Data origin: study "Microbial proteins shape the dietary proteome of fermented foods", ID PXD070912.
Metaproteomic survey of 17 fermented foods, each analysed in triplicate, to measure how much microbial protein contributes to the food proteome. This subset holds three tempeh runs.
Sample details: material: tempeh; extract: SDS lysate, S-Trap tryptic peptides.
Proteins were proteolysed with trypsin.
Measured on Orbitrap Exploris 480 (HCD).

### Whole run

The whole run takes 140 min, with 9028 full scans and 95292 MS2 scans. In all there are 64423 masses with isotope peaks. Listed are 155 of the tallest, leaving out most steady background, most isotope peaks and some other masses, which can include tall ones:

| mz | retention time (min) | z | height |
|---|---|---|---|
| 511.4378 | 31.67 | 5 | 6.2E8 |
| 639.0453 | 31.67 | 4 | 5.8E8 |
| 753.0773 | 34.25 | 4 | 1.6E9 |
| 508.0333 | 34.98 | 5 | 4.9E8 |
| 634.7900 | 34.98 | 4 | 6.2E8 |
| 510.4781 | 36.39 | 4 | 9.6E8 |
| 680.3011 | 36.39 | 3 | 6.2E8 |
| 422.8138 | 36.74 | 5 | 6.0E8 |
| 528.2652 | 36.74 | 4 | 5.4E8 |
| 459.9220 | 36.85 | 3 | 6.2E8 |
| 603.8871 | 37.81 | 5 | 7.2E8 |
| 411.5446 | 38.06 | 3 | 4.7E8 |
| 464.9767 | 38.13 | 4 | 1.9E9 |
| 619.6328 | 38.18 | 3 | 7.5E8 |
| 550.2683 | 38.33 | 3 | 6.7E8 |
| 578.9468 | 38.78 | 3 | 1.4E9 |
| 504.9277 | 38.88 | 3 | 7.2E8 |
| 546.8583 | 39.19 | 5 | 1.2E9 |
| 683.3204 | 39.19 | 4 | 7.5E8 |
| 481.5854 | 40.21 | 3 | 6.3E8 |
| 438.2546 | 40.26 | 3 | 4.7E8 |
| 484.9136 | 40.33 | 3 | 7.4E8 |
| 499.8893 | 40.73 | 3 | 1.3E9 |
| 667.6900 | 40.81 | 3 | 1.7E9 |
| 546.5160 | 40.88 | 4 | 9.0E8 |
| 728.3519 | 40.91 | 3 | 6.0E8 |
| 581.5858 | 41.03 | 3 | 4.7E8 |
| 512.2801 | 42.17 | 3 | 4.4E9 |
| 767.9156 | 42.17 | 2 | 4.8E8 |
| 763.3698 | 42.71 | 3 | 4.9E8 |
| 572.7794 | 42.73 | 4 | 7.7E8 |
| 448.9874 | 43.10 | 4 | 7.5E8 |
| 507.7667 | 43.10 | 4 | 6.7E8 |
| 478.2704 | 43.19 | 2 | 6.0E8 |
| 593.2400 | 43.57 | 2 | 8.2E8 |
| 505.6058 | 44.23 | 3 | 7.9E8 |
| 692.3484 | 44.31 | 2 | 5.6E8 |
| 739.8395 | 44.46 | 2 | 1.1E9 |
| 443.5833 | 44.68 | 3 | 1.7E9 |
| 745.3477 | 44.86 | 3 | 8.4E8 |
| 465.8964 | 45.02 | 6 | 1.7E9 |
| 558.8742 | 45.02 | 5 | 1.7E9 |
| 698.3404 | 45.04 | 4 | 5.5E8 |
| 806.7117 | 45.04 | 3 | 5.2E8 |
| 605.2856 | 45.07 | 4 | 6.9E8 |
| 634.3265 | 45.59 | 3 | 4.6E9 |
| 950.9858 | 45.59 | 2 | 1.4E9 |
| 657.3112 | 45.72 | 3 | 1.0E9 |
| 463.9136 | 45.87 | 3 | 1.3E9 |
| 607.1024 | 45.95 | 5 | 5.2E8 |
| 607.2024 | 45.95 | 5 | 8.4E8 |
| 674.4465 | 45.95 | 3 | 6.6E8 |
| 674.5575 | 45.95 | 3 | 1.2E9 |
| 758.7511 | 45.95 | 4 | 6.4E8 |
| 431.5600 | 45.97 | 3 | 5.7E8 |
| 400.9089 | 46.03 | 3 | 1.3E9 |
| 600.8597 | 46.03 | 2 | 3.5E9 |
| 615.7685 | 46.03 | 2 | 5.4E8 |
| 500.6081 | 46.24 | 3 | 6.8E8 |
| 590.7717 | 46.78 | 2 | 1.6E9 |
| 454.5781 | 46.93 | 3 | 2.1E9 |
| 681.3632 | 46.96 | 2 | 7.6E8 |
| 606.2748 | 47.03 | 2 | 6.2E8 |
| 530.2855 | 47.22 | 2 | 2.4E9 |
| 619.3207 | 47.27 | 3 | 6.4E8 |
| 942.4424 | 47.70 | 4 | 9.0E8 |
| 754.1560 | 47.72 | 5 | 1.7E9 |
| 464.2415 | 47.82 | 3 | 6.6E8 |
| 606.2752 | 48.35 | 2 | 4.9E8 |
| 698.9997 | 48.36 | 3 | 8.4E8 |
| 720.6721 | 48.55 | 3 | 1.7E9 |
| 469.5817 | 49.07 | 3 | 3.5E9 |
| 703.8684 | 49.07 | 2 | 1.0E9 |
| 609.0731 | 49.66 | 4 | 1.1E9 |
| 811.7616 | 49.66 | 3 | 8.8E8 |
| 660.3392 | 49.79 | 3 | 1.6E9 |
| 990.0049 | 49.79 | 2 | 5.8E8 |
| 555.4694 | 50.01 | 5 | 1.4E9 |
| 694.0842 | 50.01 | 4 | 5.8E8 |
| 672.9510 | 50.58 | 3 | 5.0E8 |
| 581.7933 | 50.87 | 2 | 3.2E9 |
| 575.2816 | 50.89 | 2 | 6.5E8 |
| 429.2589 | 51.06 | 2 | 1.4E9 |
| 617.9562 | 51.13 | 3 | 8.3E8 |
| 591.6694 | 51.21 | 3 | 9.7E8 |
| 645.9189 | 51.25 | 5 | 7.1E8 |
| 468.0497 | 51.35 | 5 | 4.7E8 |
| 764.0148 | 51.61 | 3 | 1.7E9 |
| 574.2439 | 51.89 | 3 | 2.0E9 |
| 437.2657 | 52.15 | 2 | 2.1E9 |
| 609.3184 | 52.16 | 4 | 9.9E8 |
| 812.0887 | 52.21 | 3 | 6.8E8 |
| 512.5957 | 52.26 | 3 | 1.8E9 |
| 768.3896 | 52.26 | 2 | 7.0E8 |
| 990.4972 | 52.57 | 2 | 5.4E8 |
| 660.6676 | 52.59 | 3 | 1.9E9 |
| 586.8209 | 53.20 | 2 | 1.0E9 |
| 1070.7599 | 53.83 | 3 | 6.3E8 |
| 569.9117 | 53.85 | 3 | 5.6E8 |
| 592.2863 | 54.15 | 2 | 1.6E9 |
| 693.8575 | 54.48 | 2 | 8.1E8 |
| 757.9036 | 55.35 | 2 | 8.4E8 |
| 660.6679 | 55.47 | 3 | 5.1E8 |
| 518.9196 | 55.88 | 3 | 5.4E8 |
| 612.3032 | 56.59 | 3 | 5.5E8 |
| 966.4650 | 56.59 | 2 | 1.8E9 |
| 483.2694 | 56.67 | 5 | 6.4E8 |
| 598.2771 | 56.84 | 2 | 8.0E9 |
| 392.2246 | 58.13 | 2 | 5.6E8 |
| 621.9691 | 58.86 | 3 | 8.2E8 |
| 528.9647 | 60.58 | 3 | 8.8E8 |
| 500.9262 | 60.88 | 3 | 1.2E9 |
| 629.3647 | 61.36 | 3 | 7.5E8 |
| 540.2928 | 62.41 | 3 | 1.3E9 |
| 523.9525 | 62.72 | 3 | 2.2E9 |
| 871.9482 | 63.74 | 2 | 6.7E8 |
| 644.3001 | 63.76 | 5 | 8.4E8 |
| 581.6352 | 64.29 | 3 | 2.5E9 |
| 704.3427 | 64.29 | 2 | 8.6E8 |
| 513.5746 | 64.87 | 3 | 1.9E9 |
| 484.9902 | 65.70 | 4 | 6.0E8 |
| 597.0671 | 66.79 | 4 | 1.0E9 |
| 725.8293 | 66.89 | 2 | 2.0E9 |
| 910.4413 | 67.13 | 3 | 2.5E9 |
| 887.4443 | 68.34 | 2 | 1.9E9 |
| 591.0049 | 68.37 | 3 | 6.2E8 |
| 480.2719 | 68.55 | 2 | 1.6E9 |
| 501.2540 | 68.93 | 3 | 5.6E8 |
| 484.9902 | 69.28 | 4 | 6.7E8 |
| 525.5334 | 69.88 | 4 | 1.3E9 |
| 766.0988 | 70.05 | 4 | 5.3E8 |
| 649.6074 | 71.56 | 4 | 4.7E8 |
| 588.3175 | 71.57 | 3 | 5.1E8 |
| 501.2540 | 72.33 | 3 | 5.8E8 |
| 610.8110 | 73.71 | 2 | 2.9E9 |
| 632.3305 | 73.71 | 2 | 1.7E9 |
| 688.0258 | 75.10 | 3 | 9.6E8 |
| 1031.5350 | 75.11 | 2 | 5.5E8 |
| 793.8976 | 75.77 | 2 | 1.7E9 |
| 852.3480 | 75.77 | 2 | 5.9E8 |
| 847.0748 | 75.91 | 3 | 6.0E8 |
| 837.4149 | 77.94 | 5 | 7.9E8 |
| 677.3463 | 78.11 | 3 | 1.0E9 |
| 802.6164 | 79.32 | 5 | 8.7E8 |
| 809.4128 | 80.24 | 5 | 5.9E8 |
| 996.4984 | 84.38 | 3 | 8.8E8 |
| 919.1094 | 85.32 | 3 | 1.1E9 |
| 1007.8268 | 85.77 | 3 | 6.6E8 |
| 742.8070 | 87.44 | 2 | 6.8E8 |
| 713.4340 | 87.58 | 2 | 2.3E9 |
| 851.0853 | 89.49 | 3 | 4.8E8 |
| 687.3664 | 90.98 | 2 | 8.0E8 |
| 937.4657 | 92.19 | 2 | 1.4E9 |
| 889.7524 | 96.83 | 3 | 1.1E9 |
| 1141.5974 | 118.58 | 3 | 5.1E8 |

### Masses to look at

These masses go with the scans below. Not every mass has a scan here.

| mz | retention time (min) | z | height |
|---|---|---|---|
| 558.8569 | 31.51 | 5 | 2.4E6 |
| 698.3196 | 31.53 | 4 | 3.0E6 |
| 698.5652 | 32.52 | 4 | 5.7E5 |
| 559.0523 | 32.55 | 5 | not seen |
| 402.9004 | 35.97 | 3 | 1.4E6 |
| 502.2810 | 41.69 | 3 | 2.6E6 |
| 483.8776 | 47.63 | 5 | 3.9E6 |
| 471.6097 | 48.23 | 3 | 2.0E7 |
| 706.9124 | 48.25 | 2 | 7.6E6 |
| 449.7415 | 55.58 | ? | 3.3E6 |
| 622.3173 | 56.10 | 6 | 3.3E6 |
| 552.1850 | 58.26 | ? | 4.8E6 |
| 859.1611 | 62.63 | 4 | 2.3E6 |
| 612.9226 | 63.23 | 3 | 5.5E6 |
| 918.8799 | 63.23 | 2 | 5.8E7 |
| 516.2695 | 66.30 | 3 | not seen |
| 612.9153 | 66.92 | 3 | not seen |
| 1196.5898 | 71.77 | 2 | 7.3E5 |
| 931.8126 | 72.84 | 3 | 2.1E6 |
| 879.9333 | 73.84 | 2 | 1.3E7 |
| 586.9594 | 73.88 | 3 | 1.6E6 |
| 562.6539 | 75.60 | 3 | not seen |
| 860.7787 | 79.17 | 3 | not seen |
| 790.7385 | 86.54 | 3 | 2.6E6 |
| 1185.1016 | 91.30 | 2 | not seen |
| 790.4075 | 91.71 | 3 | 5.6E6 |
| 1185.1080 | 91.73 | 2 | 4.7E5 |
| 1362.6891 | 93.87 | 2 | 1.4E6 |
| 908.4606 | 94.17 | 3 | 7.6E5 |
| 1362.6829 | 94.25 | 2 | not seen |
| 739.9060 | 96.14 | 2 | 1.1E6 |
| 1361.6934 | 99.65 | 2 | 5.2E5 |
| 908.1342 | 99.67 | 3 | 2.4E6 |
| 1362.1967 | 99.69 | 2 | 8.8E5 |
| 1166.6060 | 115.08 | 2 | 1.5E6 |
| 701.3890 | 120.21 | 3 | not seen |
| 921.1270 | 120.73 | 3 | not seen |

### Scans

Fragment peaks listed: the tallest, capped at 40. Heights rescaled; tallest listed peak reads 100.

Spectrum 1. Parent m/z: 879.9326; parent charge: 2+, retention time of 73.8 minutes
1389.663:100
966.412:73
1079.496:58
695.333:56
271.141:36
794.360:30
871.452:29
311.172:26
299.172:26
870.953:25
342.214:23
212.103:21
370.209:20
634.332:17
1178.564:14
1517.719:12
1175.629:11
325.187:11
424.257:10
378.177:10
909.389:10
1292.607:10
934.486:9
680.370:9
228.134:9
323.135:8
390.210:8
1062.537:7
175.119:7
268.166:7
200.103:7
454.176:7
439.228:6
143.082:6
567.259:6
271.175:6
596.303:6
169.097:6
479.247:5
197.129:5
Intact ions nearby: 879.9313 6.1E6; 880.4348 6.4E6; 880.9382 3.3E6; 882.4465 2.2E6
Fragment annotation: y1 +R (175.119); y3 +SQ (390.210); y5 +PF (634.332); y6 +C[+57.0215] (794.360); y7 +D (909.389); y8 +G (966.412); y9 +L (1079.496); y10 +V (1178.564); y11 +N (1292.607); y12 +P (1389.663); y12++ (695.333); y14 +GA (1517.719); b2 +AA (143.082); b4 +VG (299.172); b5 +A (370.209); b8 +PNV (680.370); a4 (271.175); a5 (342.214); internal-AP (169.097); internal-PN (212.103); internal-AVG (228.134); internal-PNV (311.172); internal-VGAP (325.187); internal-PNVL (424.257); internal-PNVLGD (596.303)
What it could be:
1. AAVGAPNVLGDC[+57.0215]PFSQR	secure
Probable co-eluting peptide: QPNMILQGDAIVTSSGK (2+), giving y5 (479.247); y10 (934.486); y11 (1062.537); y12 (1175.629)

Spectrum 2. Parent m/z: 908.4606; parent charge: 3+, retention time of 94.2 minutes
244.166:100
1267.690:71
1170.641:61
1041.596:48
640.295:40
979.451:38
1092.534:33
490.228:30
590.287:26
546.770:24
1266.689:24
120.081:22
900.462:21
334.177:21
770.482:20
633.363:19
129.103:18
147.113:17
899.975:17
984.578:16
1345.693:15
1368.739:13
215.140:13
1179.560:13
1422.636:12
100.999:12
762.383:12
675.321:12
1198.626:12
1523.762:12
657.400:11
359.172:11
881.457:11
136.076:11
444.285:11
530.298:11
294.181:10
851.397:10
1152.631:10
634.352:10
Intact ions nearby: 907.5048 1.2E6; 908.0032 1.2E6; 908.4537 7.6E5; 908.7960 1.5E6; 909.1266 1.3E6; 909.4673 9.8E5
Fragment annotation: y1 +K (147.113); y2 +P (244.166); y4 +TV (444.285); y6 +NV (657.400); y7 +L (770.482); y10 +N[+0.9840]GV (1041.596); y11 +E (1170.641); b6 (640.295); b8 +PN (851.397); b9 +Q (979.451); b10 +I (1092.534); b11 +S (1179.560); y1-H2O (129.103); y11-H2O (1152.631); y12-NH3 (1266.689); y12-H2O++ (633.363); b13-H2O (1422.636); internal-TL (215.140)
What it could be:
1. LPEDANPNQISC[+57.0215]TLEN[+0.9840]GVLNVTVPK	probable
2. PLEDANPNQISC[+57.0215]TLEN[+0.9840]GVLNVTVPK	outside chance

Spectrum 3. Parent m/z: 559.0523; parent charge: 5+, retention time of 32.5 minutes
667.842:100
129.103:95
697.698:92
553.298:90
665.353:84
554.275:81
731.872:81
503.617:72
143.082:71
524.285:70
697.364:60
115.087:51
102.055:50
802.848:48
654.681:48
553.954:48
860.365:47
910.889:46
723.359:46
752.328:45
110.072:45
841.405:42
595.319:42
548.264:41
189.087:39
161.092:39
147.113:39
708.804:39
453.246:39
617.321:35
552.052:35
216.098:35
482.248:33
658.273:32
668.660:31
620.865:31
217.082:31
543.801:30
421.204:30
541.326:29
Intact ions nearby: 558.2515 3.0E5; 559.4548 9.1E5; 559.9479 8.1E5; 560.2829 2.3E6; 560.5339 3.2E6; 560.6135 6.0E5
Fragment annotation: y1 +K (147.113); y7 (841.405); y7++ (421.204); y12++ (708.804); y13++ +S (752.328); y14++ +T (802.848); y15++ +D (860.365); y16++ +T (910.889); b4 (453.246); b5 +A (524.285); b6 +A (595.319); y1-H2O (129.103); imm(E) (102.055); imm(H) (110.072)
What it could be:
1. HTTIAASTSTTDTSDAN[+0.9840]HHPTTEHEK	favoured

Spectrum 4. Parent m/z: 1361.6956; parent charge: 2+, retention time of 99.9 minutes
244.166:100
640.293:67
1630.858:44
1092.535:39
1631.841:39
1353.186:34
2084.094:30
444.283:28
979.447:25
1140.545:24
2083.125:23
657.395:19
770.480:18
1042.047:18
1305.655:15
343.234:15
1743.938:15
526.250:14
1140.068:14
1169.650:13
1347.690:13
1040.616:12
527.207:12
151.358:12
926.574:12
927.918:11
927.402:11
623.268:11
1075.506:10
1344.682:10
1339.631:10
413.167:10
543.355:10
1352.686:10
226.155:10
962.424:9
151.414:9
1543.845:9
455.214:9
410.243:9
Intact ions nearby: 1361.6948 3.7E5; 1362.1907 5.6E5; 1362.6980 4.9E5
Against scan 2, this peptide measures about 0.98 Da lighter. Recurring here: that scan's b6, b9, b10, y2, y4, y6 and y7. Shifted by that mass: scan 2's y10 to 1040.616, y11 to 1169.650.
Fragment annotation: y2 +PK (244.166); y3 +V (343.234); y4 +T (444.283); y5 +V (543.355); y6 +N (657.395); y7 +L (770.480); y9 +GV (926.574); y10 +N (1040.616); y11 +E (1169.650); y14 +C[+57.0215]TL (1543.845); y15 +S (1630.858); y16 +I (1743.938); y19 +PNQ (2083.125); y19++ (1042.047); b4 (455.214); b5 +A (526.250); b6 +N (640.293); b9 +PNQ (979.447); b10 +I (1092.535); y2-H2O (226.155); b6-NH3 (623.268); b9-NH3 (962.424); b10-NH3 (1075.506); p-H2O++ (1352.686); p-NH3++ (1353.186); internal-PEDA (413.167)
What it could be:
1. LPEDANPNQISC[+57.0215]TLENGVLNVTVPK	secure

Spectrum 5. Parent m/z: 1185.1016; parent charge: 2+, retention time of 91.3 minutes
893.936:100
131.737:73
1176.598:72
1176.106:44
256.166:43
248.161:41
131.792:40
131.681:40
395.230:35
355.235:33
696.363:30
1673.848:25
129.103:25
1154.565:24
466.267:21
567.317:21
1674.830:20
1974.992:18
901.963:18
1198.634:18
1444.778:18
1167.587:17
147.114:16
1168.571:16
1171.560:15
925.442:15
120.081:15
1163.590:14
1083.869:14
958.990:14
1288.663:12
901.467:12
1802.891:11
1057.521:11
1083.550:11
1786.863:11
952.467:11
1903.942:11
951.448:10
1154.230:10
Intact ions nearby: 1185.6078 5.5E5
Fragment annotation: y1 +K (147.114); y2 +T (248.161); y3 +F (395.230); y4 +A (466.267); y5 +T (567.317); y6 +E (696.363); y8 +ND (925.442); y10 +FV (1171.560); y16 (1786.863); y16++ (893.936); y17++ +D (951.448); y19++ +VI (1057.521); b3 +GVV (256.166); b4 +V (355.235); b12 (1198.634); b14 +FV (1444.778); b16 +ND (1673.848); b17 +E (1802.891); b17++ (901.963); b18 +T (1903.942); b18++ (952.467); b19 +A (1974.992); a2 (129.103); p-H2O++ (1176.106); p-NH3++ (1176.598); imm(F) (120.081)
What it could be:
1. GVVVIDGSTVRDFVNDETAFTK	secure

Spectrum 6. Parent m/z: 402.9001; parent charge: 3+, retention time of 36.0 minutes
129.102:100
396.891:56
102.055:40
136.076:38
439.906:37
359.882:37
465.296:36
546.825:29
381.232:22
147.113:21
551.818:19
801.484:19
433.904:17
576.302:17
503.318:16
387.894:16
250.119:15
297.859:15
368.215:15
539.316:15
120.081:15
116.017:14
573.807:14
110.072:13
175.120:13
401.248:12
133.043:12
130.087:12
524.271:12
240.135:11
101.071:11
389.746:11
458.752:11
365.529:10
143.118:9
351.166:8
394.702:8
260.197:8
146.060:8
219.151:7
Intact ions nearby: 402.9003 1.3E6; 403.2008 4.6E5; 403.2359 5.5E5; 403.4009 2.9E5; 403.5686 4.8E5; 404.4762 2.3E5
Fragment annotation: y1 +K (147.113); y2 +I (260.197); y4 +DK (503.318); y7 +GLQ (801.484); y7++ (401.248); y8++ +K (465.296); y9++ +Y (546.825); y1-H2O (129.102); y1-NH3 (130.087); a2 (250.119); imm(Q) (101.071); imm(Y) (136.076)
What it could be:
1. NYKGLQDKIK	secure

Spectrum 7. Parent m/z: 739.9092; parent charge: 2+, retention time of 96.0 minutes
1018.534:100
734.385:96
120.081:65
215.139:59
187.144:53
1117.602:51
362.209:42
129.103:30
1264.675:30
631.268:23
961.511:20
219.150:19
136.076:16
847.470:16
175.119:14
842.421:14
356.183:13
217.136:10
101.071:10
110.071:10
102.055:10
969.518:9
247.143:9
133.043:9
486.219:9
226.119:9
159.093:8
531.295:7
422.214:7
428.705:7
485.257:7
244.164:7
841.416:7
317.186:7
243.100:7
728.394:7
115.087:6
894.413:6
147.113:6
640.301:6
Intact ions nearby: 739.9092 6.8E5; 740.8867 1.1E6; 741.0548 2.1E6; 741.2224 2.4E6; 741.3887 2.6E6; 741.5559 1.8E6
Fragment annotation: y1 +R (175.119); y6 (734.385); y7 +L (847.470); y8 +N (961.511); y9 +G (1018.534); y10 +V (1117.602); y11 +F (1264.675); b2 +TL (215.139); b3 +F (362.209); b7-NH3 (728.394); a2 (187.144); internal-FV-CO (219.150); internal-FV (247.143); imm(E) (102.055); imm(F) (120.081)
What it could be:
1. TLFVGNLPFSVER	secure

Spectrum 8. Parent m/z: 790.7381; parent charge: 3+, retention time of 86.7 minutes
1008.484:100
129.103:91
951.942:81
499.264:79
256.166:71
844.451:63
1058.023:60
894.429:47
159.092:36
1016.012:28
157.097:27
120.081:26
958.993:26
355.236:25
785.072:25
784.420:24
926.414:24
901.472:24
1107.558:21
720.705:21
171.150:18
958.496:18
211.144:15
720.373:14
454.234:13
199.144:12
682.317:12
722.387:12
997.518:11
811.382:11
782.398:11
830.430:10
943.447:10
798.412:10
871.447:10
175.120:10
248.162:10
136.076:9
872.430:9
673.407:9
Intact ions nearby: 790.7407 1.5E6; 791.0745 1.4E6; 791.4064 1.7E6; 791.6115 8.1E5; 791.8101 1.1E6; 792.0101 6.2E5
Relative to scan 5, the neutral mass is about 1.00 Da heavier. The peaks in common include scan 5's b3, b4 and y2. Shifted by that mass, divided by the ion's charge: that scan's y16++ to 894.429, y17++ to 951.942, y19++ to 1058.023.
Fragment annotation: y2 +TK (248.162); y7 (811.382); y8 +N[+0.9840] (926.414); y16++ (894.429); y17++ +D (951.942); y18++ +I (1008.484); y19++ +V (1058.023); y20++ +V (1107.558); b2 +GV (157.097); b3 +V (256.166); b4 +V (355.236); a2 (129.103); internal-VV-CO (171.150); internal-VV (199.144); imm(F) (120.081)
What it could be:
1. GVVVIDGSTVRDFVN[+0.9840]DETAFTK	probable

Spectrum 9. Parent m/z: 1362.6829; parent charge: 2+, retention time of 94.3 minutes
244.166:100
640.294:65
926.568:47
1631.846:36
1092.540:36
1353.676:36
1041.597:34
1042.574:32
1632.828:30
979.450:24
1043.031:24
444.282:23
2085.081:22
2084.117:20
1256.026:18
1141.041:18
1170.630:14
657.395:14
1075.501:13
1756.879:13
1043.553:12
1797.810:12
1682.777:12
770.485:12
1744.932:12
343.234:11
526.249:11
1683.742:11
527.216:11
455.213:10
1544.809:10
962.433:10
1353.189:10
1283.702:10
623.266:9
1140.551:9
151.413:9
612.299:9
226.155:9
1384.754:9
Fragment annotation: y2 +PK (244.166); y3 +V (343.234); y4 +T (444.282); y6 +NV (657.395); y7 +L (770.485); y9 +GV (926.568); y10 +N[+0.9840] (1041.597); y11 +E (1170.630); y12 +L (1283.702); y13 +T (1384.754); y14 +C[+57.0215] (1544.809); y15 +S (1631.846); y16 +I (1744.932); b4 (455.213); b5 +A (526.249); b6 +N (640.294); b9 +PNQ (979.450); b10 +I (1092.540); b15 (1682.777); b16 +N[+0.9840] (1797.810); y2-H2O (226.155); b6-NH3 (623.266); b9-NH3 (962.433); b10-NH3 (1075.501); a6 (612.299); p-H2O++ (1353.189); p-NH3++ (1353.676)
What it could be:
1. LPEDANPNQISC[+57.0215]TLEN[+0.9840]GVLNVTVPK as its M+1 isotope	favoured
2. LPEDANPN[+0.9840]QISC[+57.0215]TLEN[+0.9840]GVLNVTVPK	outside chance

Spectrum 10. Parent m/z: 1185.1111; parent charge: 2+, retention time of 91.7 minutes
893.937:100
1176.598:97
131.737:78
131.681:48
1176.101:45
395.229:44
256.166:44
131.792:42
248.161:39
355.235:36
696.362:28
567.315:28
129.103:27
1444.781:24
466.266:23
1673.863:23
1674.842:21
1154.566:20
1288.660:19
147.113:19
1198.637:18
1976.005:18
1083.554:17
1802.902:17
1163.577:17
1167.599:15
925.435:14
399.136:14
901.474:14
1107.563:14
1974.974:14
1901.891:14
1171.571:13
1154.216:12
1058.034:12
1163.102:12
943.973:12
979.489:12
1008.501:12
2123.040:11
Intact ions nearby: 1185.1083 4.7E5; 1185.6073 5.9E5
The same precursor as scan 5 and at about the same time. Recurring here: that scan's y2, y3, y4, y5, y6, y8, y10 and y16++.
Fragment annotation: y1 +K (147.113); y2 +T (248.161); y3 +F (395.229); y4 +A (466.266); y5 +T (567.315); y6 +E (696.362); y8 +ND (925.435); y10 +FV (1171.571); y16++ (893.937); y17 +D (1901.891); b3 +GVV (256.166); b4 +V (355.235); b12 (1198.637); b14 +FV (1444.781); b16 +ND (1673.863); b17 +E (1802.902); b19 +TA (1974.974); b18-NH3++ (943.973); b19-NH3++ (979.489); a2 (129.103); p-H2O++ (1176.101); p-NH3++ (1176.598)
What it could be:
1. GVVVIDGSTVRDFVNDETAFTK	secure

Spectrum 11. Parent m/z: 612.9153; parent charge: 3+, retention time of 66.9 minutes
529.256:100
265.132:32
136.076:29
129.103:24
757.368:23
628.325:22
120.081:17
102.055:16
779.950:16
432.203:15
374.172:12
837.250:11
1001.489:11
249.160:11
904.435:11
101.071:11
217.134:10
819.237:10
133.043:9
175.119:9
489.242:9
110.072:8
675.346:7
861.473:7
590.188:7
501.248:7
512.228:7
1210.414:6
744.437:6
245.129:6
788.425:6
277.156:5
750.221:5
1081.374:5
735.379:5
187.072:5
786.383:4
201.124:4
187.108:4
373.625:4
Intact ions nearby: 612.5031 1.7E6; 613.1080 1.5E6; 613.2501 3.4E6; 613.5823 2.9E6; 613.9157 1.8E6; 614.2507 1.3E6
Fragment annotation: y1 +R (175.119); y3 +PC[+57.0215] (432.203); y4 +P (529.256); y4++ (265.132); y5 +V (628.325); y6 +E (757.368); y7 +F (904.435); y8 +P (1001.489); y8++ (501.248); b2 +AD (187.072); y4-NH3 (512.228); b8-NH3 (819.237); internal-PF-CO (217.134); internal-PF (245.129); internal-PFE (374.172); imm(E) (102.055); imm(F) (120.081); imm(C(cam)) (133.043)
What it could be:
1. ADC[+57.0215]NGAC[+57.0215]SPFEVPPC[+57.0215]R	probable

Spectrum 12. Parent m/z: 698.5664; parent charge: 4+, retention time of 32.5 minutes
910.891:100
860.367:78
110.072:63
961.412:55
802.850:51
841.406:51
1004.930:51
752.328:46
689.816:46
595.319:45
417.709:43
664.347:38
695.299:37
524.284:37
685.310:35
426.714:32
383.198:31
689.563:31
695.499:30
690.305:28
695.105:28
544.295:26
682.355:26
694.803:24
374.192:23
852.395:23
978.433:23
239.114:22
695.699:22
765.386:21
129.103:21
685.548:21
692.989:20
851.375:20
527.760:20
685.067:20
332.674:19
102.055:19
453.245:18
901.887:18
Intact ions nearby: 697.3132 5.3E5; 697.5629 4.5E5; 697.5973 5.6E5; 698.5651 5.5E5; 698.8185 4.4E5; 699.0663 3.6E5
Fragment annotation: y7 (841.406); y13++ (752.328); y14++ +T (802.850); y15++ +D (860.367); y16++ +T (910.891); y17++ +T (961.412); y18++ +S (1004.930); b2 +HT (239.114); b4 +TI (453.245); b5 +A (524.284); b6 +A (595.319); b7 +S (682.355); y1-H2O (129.103); y16-H2O++ (901.887); b7-H2O (664.347); b7-H2O++ (332.674); b8-H2O (765.386); b8-H2O++ (383.198); b9-H2O++ (426.714); b11-H2O++ (527.760); internal-PTTEHE (695.299); imm(E) (102.055); imm(H) (110.072)
What it could be:
1. HTTIAASTSTTDTSDAN[+0.9840]HHPTTEHEK	favoured

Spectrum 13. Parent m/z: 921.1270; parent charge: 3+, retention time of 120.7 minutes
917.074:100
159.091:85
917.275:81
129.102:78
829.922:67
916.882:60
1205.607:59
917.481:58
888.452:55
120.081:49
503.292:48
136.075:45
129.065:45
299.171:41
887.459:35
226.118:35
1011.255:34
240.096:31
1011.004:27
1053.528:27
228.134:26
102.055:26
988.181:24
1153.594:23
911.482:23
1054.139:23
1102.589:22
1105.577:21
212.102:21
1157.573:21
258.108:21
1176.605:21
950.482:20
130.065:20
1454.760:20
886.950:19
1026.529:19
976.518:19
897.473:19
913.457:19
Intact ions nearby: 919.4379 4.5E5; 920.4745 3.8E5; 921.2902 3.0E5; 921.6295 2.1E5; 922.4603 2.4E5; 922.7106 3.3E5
Fragment annotation: no ion series assigned
What it could be: no confident match

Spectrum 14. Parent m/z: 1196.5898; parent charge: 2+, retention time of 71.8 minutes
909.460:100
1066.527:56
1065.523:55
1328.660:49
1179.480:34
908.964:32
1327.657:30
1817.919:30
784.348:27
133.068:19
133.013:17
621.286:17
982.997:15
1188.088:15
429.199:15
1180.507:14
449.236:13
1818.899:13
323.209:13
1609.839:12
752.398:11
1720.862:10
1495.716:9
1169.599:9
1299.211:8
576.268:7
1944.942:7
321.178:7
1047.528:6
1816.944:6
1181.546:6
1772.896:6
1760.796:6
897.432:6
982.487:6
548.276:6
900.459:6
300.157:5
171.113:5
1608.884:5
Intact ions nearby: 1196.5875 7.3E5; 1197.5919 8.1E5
Fragment annotation: y3 +SSK (321.178); y4 +Q (449.236); y6 +GD (621.286); y7 +Y (784.348); y8 +I (897.432); y10 +PA (1065.523); y17++ (908.964); y18++ +F (982.487); b2 +GL (171.113); b3 +E (300.157); b4 +E (429.199); b5 +F (576.268); b12 (1327.657); a5 (548.276); internal-PPK (323.209); y10 M+1 (1066.527); b12 M+1 (1328.660)
What it could be:
1. GLEEFPPKSNLDPAIYGDQSSK	probable

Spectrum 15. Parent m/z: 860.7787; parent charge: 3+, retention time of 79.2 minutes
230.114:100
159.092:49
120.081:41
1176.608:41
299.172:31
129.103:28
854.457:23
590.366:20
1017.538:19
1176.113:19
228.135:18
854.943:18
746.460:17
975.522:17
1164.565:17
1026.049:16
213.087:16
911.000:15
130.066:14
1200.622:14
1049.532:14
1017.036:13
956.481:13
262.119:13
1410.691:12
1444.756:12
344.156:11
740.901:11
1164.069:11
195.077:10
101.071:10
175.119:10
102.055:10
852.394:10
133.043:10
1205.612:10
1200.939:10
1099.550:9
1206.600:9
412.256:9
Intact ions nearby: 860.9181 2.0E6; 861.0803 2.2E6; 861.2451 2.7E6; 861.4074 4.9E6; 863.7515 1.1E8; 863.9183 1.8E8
Fragment annotation: y2 +PN (230.114); y3 +N (344.156); b2 +LN (228.135); b3 +A (299.172); b4 +L (412.256); b13++ (740.901); b16++ +GGL (854.457); b17++ +I (911.000); b18++ +E (975.522); b19++ +T (1026.049); b21++ +WN (1176.113); y2-NH3 (213.087); b19-H2O++ (1017.036); b19-NH3++ (1017.538); imm(E) (102.055); imm(W) (159.092); b21++ M+1 (1176.608)
What it could be:
1. LNALKPDNRIESEGGLIETWNPN	probable

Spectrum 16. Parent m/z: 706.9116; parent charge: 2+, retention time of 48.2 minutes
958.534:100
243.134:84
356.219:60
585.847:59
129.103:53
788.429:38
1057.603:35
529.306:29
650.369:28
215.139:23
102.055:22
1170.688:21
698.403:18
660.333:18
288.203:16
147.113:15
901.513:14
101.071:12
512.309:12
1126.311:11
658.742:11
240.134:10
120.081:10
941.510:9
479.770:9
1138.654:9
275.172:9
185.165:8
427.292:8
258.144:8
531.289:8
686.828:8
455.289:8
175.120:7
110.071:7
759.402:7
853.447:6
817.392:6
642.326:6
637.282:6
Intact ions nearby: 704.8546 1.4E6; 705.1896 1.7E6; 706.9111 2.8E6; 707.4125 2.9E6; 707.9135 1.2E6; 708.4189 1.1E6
Fragment annotation: y1 +K (147.113); y2 +Q (275.172); y4 +QQ (531.289); y5 +E (660.333); y6 +K (788.429); y7 +I (901.513); y8 +G (958.534); y8++ (479.770); y9 +V (1057.603); y9++ (529.306); y10 +L (1170.688); y10++ (585.847); y11++ +E (650.369); b2 +IE (243.134); b3 +L (356.219); b4 +V (455.289); b5 +G (512.309); b10 (1138.654); y1-H2O (129.103); y2-NH3 (258.144); y5-H2O (642.326); y8-NH3 (941.510); a2 (215.139); a4 (427.292); p-NH3++ (698.403); imm(Q) (101.071); imm(E) (102.055)
What it could be:
1. IELVGIKEQQQK	secure

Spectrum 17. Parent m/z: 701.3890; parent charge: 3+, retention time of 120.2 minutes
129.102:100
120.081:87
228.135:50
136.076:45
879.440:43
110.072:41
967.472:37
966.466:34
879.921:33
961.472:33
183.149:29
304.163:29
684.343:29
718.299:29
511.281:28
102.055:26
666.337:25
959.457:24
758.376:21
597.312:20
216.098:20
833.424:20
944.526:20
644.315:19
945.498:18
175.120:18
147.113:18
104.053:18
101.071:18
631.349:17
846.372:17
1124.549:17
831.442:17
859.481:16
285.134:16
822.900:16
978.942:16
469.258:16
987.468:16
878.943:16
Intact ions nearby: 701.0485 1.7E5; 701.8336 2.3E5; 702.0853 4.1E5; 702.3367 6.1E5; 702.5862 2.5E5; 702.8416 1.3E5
Fragment annotation: y1 +K (147.113); y6 (631.349); y8 +MA (833.424); y10 +GA (961.472); y11 +Y (1124.549); b2 +IN (228.135); y1-H2O (129.102); imm(Q) (101.071); imm(E) (102.055); imm(M) (104.053); imm(Y) (136.076)
What it could be:
1. INIPVVELVYGAMAAADVQK as its M+1 isotope	probable

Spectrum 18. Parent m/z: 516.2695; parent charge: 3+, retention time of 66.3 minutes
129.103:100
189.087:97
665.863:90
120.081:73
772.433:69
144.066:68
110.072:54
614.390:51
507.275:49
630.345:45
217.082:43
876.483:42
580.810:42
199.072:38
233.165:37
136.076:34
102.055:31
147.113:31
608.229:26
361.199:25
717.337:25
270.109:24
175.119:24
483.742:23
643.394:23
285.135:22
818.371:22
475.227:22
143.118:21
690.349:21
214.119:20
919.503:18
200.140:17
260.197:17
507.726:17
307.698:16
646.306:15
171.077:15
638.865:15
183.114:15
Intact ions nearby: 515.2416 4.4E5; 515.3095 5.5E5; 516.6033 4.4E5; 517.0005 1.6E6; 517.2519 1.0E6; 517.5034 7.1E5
Fragment annotation: y1 +K (147.113); y2 +L (260.197); y5 +PEK (614.390); y5++ (307.698); y7 +FD (876.483); y8++ +H (507.275); y9++ +F (580.810); y10++ +V (630.345); y11++ +A (665.863); b2 +DT (217.082); y1-H2O (129.103); b2-H2O (199.072); b3-H2O (270.109); a2 (189.087); internal-FH (285.135); imm(E) (102.055); imm(H) (110.072); imm(F) (120.081)
What it could be:
1. DTAVFHFDPEKLK	secure

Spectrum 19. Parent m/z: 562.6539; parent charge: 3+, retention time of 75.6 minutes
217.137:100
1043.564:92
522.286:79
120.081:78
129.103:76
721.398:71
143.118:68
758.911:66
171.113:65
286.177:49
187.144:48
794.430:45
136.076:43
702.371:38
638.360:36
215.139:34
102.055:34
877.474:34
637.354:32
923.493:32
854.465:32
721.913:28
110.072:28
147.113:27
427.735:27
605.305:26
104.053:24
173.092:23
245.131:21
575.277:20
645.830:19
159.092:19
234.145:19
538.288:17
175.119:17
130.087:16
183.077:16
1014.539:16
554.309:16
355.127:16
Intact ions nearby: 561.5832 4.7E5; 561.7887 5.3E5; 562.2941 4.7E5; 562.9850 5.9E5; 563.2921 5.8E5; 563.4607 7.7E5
Fragment annotation: y5 (605.305); y9 (1043.564); y9++ (522.286); b2 +MI (245.131); a2 (217.137); internal-TLA (286.177); imm(E) (102.055); imm(M) (104.053); imm(F) (120.081)
What it could be:
1. MITLAIPVNKPGRFE	uncertain

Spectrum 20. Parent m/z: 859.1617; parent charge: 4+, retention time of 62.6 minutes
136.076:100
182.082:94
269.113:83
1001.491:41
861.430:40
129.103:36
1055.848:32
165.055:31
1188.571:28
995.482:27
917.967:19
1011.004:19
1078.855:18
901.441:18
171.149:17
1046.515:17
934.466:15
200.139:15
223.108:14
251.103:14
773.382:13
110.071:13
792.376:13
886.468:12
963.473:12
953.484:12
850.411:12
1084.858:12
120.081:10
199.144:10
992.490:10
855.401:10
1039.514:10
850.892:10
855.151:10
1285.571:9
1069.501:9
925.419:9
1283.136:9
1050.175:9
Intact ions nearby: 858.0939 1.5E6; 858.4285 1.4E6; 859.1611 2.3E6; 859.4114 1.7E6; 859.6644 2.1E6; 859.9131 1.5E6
Fragment annotation: y1 +Y (182.082); y2 +S (269.113); y9 (1069.501); y11 +SE (1285.571); b2 +AK (200.139); b8 (773.382); b9 +L (886.468); b17++ (861.430); b18++ +L (917.967); b19++ +A (953.484); b20++ +D (1011.004); b21++ +G (1039.514); b26++ (1283.136); b27+++ +H (901.441); b28+++ +V (934.466); b29+++ +S (963.473); b30+++ +N (1001.491); b31+++ +Y (1055.848); b32+++ +S (1084.858); y2-H2O (251.103); imm(H) (110.071); imm(Y) (136.076)
What it could be:
1. AKANSEATLGTYKGNSQLADGASESLHVSNYSY	secure

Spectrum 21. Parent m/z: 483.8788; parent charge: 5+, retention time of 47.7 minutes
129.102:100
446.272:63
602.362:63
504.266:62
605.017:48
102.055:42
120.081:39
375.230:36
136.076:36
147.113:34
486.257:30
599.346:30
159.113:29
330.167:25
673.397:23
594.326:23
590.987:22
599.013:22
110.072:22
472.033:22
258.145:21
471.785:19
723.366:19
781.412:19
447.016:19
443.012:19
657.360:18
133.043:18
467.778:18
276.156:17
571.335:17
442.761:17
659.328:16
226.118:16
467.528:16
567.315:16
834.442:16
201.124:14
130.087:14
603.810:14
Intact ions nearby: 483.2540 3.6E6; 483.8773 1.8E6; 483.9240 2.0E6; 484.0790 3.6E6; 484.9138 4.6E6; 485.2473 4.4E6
Fragment annotation: y1 +K (147.113); y2 +E (276.156); y4 +EV (504.266); b16+++ (571.335); b17+++ +T (605.017); y1-H2O (129.102); y1-NH3 (130.087); y2-H2O (258.145); y4-H2O (486.257); internal-EVT (330.167); imm(E) (102.055); imm(H) (110.072)
What it could be:
1. KGLVANLHAEKPPKEVTVEVEK	probable

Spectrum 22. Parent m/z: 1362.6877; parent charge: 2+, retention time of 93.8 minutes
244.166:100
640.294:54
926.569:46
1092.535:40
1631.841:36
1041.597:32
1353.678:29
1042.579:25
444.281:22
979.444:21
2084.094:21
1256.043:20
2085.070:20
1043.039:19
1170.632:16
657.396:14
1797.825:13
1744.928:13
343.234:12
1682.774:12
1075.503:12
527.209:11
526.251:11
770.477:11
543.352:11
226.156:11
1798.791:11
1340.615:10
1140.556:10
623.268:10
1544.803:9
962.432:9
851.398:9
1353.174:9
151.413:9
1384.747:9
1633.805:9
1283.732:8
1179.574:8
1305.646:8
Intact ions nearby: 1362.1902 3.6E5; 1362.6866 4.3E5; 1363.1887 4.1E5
Fragment annotation: y2 +PK (244.166); y3 +V (343.234); y4 +T (444.281); y5 +V (543.352); y6 +N (657.396); y7 +L (770.477); y9 +GV (926.569); y10 +N[+0.9840] (1041.597); y11 +E (1170.632); y12 +L (1283.732); y14 +C[+57.0215]T (1544.803); y15 +S (1631.841); y16 +I (1744.928); y19 +PNQ (2084.094); y24++ (1305.646); b5 (526.251); b6 +N (640.294); b8 +PN (851.398); b9 +Q (979.444); b10 +I (1092.535); b11 +S (1179.574); b15 (1682.774); b16 +N[+0.9840] (1797.825); y2-H2O (226.156); b6-NH3 (623.268); b9-NH3 (962.432); b10-NH3 (1075.503); p-H2O++ (1353.174); p-NH3++ (1353.678); internal-PEDAN (527.209)
What it could be:
1. LPEDANPNQISC[+57.0215]TLEN[+0.9840]GVLNVTVPK as its M+1 isotope	probable

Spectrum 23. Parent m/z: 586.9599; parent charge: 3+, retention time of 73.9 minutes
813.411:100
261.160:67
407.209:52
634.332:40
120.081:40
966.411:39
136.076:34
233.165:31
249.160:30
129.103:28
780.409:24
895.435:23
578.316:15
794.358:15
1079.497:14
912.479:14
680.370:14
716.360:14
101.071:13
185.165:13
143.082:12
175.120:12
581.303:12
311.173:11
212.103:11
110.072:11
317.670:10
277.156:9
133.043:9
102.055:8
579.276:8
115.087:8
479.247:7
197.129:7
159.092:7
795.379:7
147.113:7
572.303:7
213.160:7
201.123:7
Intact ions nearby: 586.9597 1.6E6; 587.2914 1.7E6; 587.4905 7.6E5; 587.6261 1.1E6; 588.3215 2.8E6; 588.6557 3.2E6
The same neutral mass as scan 1, in a different charge state and at about the same time. The peaks in common include that scan's b2, b8, y1, y5, y6, y8 and y9.
Fragment annotation: y1 +R (175.120); y5 (634.332); y5++ (317.670); y6 +C[+57.0215] (794.358); y8 +GD (966.411); y9 +L (1079.497); b2 +AA (143.082); b7 (581.303); b8 +V (680.370); a2 (115.087); internal-PNV (311.173); imm(Q) (101.071); imm(F) (120.081); imm(C(cam)) (133.043)
What it could be:
1. AAVGAPNVLGDC[+57.0215]PFSQR	probable

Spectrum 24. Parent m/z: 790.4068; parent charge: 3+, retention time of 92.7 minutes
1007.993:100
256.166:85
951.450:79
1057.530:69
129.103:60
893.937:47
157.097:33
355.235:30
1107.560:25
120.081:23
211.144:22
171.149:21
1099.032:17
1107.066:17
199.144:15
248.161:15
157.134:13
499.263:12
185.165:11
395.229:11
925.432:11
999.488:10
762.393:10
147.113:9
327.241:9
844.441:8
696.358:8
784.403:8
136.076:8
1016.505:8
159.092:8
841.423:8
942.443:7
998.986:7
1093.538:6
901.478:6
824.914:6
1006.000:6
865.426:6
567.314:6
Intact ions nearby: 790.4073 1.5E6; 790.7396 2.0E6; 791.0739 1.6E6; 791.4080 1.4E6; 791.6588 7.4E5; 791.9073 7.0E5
Same neutral mass as scan 10, at another charge. Shared peaks include that scan's b4, y1, y2, y3, y5, y6, y8 and y16++.
Fragment annotation: y1 +K (147.113); y2 +T (248.161); y3 +F (395.229); y5 +TA (567.314); y6 +E (696.358); y8 +ND (925.432); y15++ (865.426); y16++ +G (893.937); y17++ +D (951.450); y18++ +I (1007.993); y19++ +V (1057.530); y20++ +V (1107.066); b2 +GV (157.097); b3 +V (256.166); b4 +V (355.235); y17-H2O++ (942.443); y18-H2O++ (998.986); y18-NH3++ (999.488); a2 (129.103); a4 (327.241); p-H2O+++ (784.403); internal-VV-CO (171.149); internal-VV (199.144); imm(F) (120.081); y20++ M+1 (1107.560)
What it could be:
1. GVVVIDGSTVRDFVNDETAFTK	secure

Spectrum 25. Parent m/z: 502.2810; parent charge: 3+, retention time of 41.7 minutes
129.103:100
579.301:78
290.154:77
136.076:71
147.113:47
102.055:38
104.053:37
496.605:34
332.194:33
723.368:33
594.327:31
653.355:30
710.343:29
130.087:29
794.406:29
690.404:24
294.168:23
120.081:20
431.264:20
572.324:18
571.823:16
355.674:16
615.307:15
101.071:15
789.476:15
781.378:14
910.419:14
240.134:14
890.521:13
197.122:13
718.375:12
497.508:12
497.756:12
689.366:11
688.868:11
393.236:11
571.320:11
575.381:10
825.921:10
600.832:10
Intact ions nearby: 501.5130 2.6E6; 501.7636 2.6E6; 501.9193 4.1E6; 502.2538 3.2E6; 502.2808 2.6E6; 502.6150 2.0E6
Fragment annotation: y1 +K (147.113); y5 (575.381); y6 +D (690.404); y7 +V (789.476); y8 +T (890.521); y12++ (688.868); b5 (615.307); y1-H2O (129.103); y1-NH3 (130.087); p-NH3+++ (496.605); imm(Q) (101.071); y12++ M+1 (689.366)
What it could be:
1. KDDQKTVDTTLLK	secure
Probable co-eluting peptide: RHVADMAEYVGQK (3+), giving b2 (294.168); y3 (332.194); b3 (393.236); y4 (431.264); b5 (579.301); y5 (594.327); b6 (710.343); y6 (723.368); b7 (781.378); y7 (794.406); b8 (910.419)

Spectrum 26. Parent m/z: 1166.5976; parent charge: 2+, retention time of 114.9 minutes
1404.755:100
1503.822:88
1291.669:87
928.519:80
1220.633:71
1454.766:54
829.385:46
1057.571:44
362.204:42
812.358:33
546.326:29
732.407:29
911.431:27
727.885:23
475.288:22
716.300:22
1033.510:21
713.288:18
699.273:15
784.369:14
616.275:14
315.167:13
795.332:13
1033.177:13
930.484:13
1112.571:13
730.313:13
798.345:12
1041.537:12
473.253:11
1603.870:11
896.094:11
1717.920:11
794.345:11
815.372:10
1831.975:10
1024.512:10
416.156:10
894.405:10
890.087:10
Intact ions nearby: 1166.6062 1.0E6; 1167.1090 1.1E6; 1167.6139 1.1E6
Fragment annotation: y4 (362.204); y5 +I (475.288); y6 +A (546.326); y7 +W (732.407); y9 +PV (928.519); y10 +E (1057.571); y11 +Y (1220.633); y12 +A (1291.669); y13 +L (1404.755); y14 +V (1503.822); y17 +DNV (1831.975); b3 +ISN (315.167); b5 +WD (616.275); b6 +N (730.313); b7 +V (829.385); b9 +VL (1041.537); b10 +A (1112.571); b6-NH3 (713.288); b7-NH3 (812.358); b8-NH3 (911.431); b9-NH3 (1024.512); internal-NWD (416.156)
What it could be:
1. ISNWDNVVLAYEPVWAIGTGK	probable

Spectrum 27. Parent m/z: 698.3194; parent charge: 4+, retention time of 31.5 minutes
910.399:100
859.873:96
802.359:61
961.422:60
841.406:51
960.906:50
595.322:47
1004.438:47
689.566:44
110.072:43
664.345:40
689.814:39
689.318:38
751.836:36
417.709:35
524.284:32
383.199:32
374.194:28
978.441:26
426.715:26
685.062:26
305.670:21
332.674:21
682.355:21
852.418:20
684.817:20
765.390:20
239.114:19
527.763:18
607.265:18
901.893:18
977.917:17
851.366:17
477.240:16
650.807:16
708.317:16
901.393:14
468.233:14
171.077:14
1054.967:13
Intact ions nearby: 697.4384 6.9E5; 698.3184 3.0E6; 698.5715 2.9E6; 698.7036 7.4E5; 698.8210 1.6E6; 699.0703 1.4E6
Fragment annotation: y7 (841.406); y11++ (650.807); y12++ +D (708.317); y13++ +S (751.836); y14++ +T (802.359); y15++ +D (859.873); y16++ +T (910.399); y16+++ (607.265); y18++ +ST (1004.438); y19++ +T (1054.967); b2 +HT (239.114); b5 +TIA (524.284); b6 +A (595.322); b7 +S (682.355); y15-NH3++ (851.366); y16-H2O++ (901.393); b7-H2O (664.345); b7-H2O++ (332.674); b8-H2O (765.390); b8-H2O++ (383.199); b9-H2O (852.418); b9-H2O++ (426.715); b10-H2O++ (477.240); b11-H2O++ (527.763); imm(H) (110.072); y16-H2O++ M+1 (901.893)
What it could be:
1. HTTIAASTSTTDTSDANHHPTTEHEK	secure

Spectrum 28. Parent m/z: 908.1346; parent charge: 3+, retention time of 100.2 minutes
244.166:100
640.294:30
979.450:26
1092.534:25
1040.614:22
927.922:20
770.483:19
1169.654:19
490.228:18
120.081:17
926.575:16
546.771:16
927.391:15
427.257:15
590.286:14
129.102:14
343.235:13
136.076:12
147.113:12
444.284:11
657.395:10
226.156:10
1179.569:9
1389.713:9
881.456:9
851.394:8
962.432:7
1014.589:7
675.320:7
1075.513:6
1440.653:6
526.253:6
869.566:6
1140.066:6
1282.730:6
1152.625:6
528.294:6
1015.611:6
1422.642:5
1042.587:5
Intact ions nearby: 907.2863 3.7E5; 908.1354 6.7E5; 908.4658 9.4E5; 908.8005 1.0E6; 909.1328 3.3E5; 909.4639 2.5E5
Same neutral mass as scan 4, at another charge and at about the same time. The peaks in common include that scan's y2, y3, y4, y6, y7, y9, y10 and y11.
Fragment annotation: y1 +K (147.113); y2 +P (244.166); y3 +V (343.235); y4 +T (444.284); y6 +NV (657.395); y7 +L (770.483); y9 +GV (926.575); y10 +N (1040.614); y11 +E (1169.654); y12 +L (1282.730); b5 (526.253); b6 +N (640.294); b8 +PN (851.394); b9 +Q (979.450); b10 +I (1092.534); b11 +S (1179.569); b13 +C[+57.0215]T (1440.653); y1-H2O (129.102); y2-H2O (226.156); y4-NH3 (427.257); y11-NH3 (1152.625); b9-NH3 (962.432); b10-NH3 (1075.513); b13-H2O (1422.642)
What it could be:
1. LPEDANPNQISC[+57.0215]TLENGVLNVTVPK	secure

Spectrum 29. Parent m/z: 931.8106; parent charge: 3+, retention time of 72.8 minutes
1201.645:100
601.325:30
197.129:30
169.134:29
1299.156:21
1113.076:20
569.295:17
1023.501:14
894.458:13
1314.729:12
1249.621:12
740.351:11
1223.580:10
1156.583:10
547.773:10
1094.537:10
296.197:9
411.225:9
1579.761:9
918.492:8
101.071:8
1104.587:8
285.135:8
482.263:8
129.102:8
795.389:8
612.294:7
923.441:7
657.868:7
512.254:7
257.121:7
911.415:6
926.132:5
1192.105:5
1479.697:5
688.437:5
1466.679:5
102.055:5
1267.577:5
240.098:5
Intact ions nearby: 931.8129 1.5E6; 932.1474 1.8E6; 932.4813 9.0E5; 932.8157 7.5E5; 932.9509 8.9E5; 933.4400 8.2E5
Fragment annotation: y6 (688.437); y8 +DD (918.492); y10 +SV (1104.587); y11 +P (1201.645); y11++ (601.325); y12 +L (1314.729); y12++ (657.868); y20++ (1113.076); y21++ +S (1156.583); y22++ +A (1192.105); y23++ +D (1249.621); y24++ +V (1299.156); b2 +PV (197.129); b3 +V (296.197); b4 +D (411.225); b5 +A (482.263); b6 +S (569.295); b8 +PE (795.389); b9 +V (894.458); b10 +E (1023.501); b11 +A (1094.537); b12 +E (1223.580); b14 +QQ (1479.697); y1-H2O (129.102); a2 (169.134); p-NH3+++ (926.132); imm(Q) (101.071); imm(E) (102.055)
What it could be:
1. PVVDASPEVEAEQQLPSVDDATQLKK	secure

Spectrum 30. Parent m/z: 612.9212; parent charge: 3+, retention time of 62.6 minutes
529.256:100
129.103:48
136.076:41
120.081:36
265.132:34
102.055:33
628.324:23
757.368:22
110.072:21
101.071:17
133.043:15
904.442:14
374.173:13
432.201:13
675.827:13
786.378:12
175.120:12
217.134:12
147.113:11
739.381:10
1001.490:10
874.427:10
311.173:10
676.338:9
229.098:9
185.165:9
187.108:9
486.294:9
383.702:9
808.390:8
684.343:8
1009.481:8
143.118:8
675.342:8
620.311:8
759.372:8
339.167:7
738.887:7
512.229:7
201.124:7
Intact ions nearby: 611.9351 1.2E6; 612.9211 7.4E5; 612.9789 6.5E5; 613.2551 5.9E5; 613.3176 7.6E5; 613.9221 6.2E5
Same precursor as scan 11, but 4 min earlier. Recurring here: scan 11's y1, y3, y4, y4++, y5, y6, y7 and y8.
Fragment annotation: y1 +R (175.120); y3 +PC[+57.0215] (432.201); y4 +P (529.256); y4++ (265.132); y5 +V (628.324); y6 +E (757.368); y7 +F (904.442); y8 +P (1001.490); y4-NH3 (512.229); internal-PFE (374.173); imm(E) (102.055); imm(F) (120.081); imm(C(cam)) (133.043)
What it could be:
1. ADC[+57.0215]NGAC[+57.0215]SPFEVPPC[+57.0215]R	probable

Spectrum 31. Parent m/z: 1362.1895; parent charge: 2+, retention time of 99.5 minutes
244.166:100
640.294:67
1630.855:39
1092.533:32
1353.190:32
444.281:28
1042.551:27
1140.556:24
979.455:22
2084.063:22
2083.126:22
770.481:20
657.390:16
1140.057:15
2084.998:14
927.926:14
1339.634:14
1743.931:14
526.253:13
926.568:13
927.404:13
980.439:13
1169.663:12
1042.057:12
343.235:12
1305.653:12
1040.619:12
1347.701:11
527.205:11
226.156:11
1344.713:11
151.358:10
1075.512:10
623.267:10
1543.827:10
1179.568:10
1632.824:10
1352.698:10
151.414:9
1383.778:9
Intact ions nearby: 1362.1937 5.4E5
Fragment annotation: y2 +PK (244.166); y3 +V (343.235); y4 +T (444.281); y6 +NV (657.390); y7 +L (770.481); y9 +GV (926.568); y10 +N (1040.619); y11 +E (1169.663); y13 +TL (1383.778); y14 +C[+57.0215] (1543.827); y15 +S (1630.855); y16 +I (1743.931); y19 +PNQ (2083.126); y19++ (1042.057); b5 (526.253); b6 +N (640.294); b9 +PNQ (979.455); b10 +I (1092.533); b11 +S (1179.568); y2-H2O (226.156); b6-NH3 (623.267); b10-NH3 (1075.512); p-H2O++ (1352.698); p-NH3++ (1353.190); y19++ M+1 (1042.551)
What it could be:
1. LPEDANPNQISC[+57.0215]TLENGVLNVTVPK as its M+1 isotope	probable

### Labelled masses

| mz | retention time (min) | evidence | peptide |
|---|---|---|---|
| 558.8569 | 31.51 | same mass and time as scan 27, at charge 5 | HTTIAASTSTTDTSDANHHPTTEHEK |
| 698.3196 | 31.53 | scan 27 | HTTIAASTSTTDTSDANHHPTTEHEK |
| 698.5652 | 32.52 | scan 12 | HTTIAASTSTTDTSDAN[+0.9840]HHPTTEHEK (uncertain) |
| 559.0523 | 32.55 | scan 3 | HTTIAASTSTTDTSDAN[+0.9840]HHPTTEHEK (uncertain) |
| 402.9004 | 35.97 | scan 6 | NYKGLQDKIK |
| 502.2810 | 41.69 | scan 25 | KDDQKTVDTTLLK |
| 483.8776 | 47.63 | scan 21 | KGLVANLHAEKPPKEVTVEVEK |
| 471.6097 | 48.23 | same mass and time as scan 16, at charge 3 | IELVGIKEQQQK |
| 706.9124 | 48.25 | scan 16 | IELVGIKEQQQK |
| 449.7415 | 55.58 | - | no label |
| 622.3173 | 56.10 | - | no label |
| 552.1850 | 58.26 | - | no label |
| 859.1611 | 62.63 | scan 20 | AKANSEATLGTYKGNSQLADGASESLHVSNYSY |
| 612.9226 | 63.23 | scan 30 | ADC[+57.0215]NGAC[+57.0215]SPFEVPPC[+57.0215]R |
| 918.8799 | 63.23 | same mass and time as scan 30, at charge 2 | ADC[+57.0215]NGAC[+57.0215]SPFEVPPC[+57.0215]R |
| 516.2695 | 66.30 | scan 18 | DTAVFHFDPEKLK |
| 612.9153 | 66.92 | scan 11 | ADC[+57.0215]NGAC[+57.0215]SPFEVPPC[+57.0215]R |
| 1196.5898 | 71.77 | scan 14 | GLEEFPPKSNLDPAIYGDQSSK |
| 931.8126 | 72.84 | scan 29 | PVVDASPEVEAEQQLPSVDDATQLKK |
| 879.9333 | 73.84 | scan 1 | AAVGAPNVLGDC[+57.0215]PFSQR |
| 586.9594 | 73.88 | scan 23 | AAVGAPNVLGDC[+57.0215]PFSQR |
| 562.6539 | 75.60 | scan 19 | MITLAIPVNKPGRFE (uncertain) |
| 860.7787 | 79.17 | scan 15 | LNALKPDNRIESEGGLIETWNPN |
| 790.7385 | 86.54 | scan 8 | GVVVIDGSTVRDFVN[+0.9840]DETAFTK |
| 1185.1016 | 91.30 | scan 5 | GVVVIDGSTVRDFVNDETAFTK |
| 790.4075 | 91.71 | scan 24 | GVVVIDGSTVRDFVNDETAFTK |
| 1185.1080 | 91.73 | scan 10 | GVVVIDGSTVRDFVNDETAFTK |
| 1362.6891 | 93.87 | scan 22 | LPEDANPNQISC[+57.0215]TLEN[+0.9840]GVLNVTVPK as its M+1 isotope |
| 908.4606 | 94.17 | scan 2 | LPEDANPNQISC[+57.0215]TLEN[+0.9840]GVLNVTVPK |
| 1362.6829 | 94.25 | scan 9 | LPEDANPNQISC[+57.0215]TLEN[+0.9840]GVLNVTVPK as its M+1 isotope (modification uncertain) |
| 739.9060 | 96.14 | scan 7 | TLFVGNLPFSVER |
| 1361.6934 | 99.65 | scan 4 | LPEDANPNQISC[+57.0215]TLENGVLNVTVPK |
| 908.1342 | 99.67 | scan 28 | LPEDANPNQISC[+57.0215]TLENGVLNVTVPK |
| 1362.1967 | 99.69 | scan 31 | LPEDANPNQISC[+57.0215]TLENGVLNVTVPK as its M+1 isotope |
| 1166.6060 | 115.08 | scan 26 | ISNWDNVVLAYEPVWAIGTGK |
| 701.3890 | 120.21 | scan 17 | INIPVVELVYGAMAAADVQK as its M+1 isotope |
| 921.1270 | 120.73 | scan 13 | no label |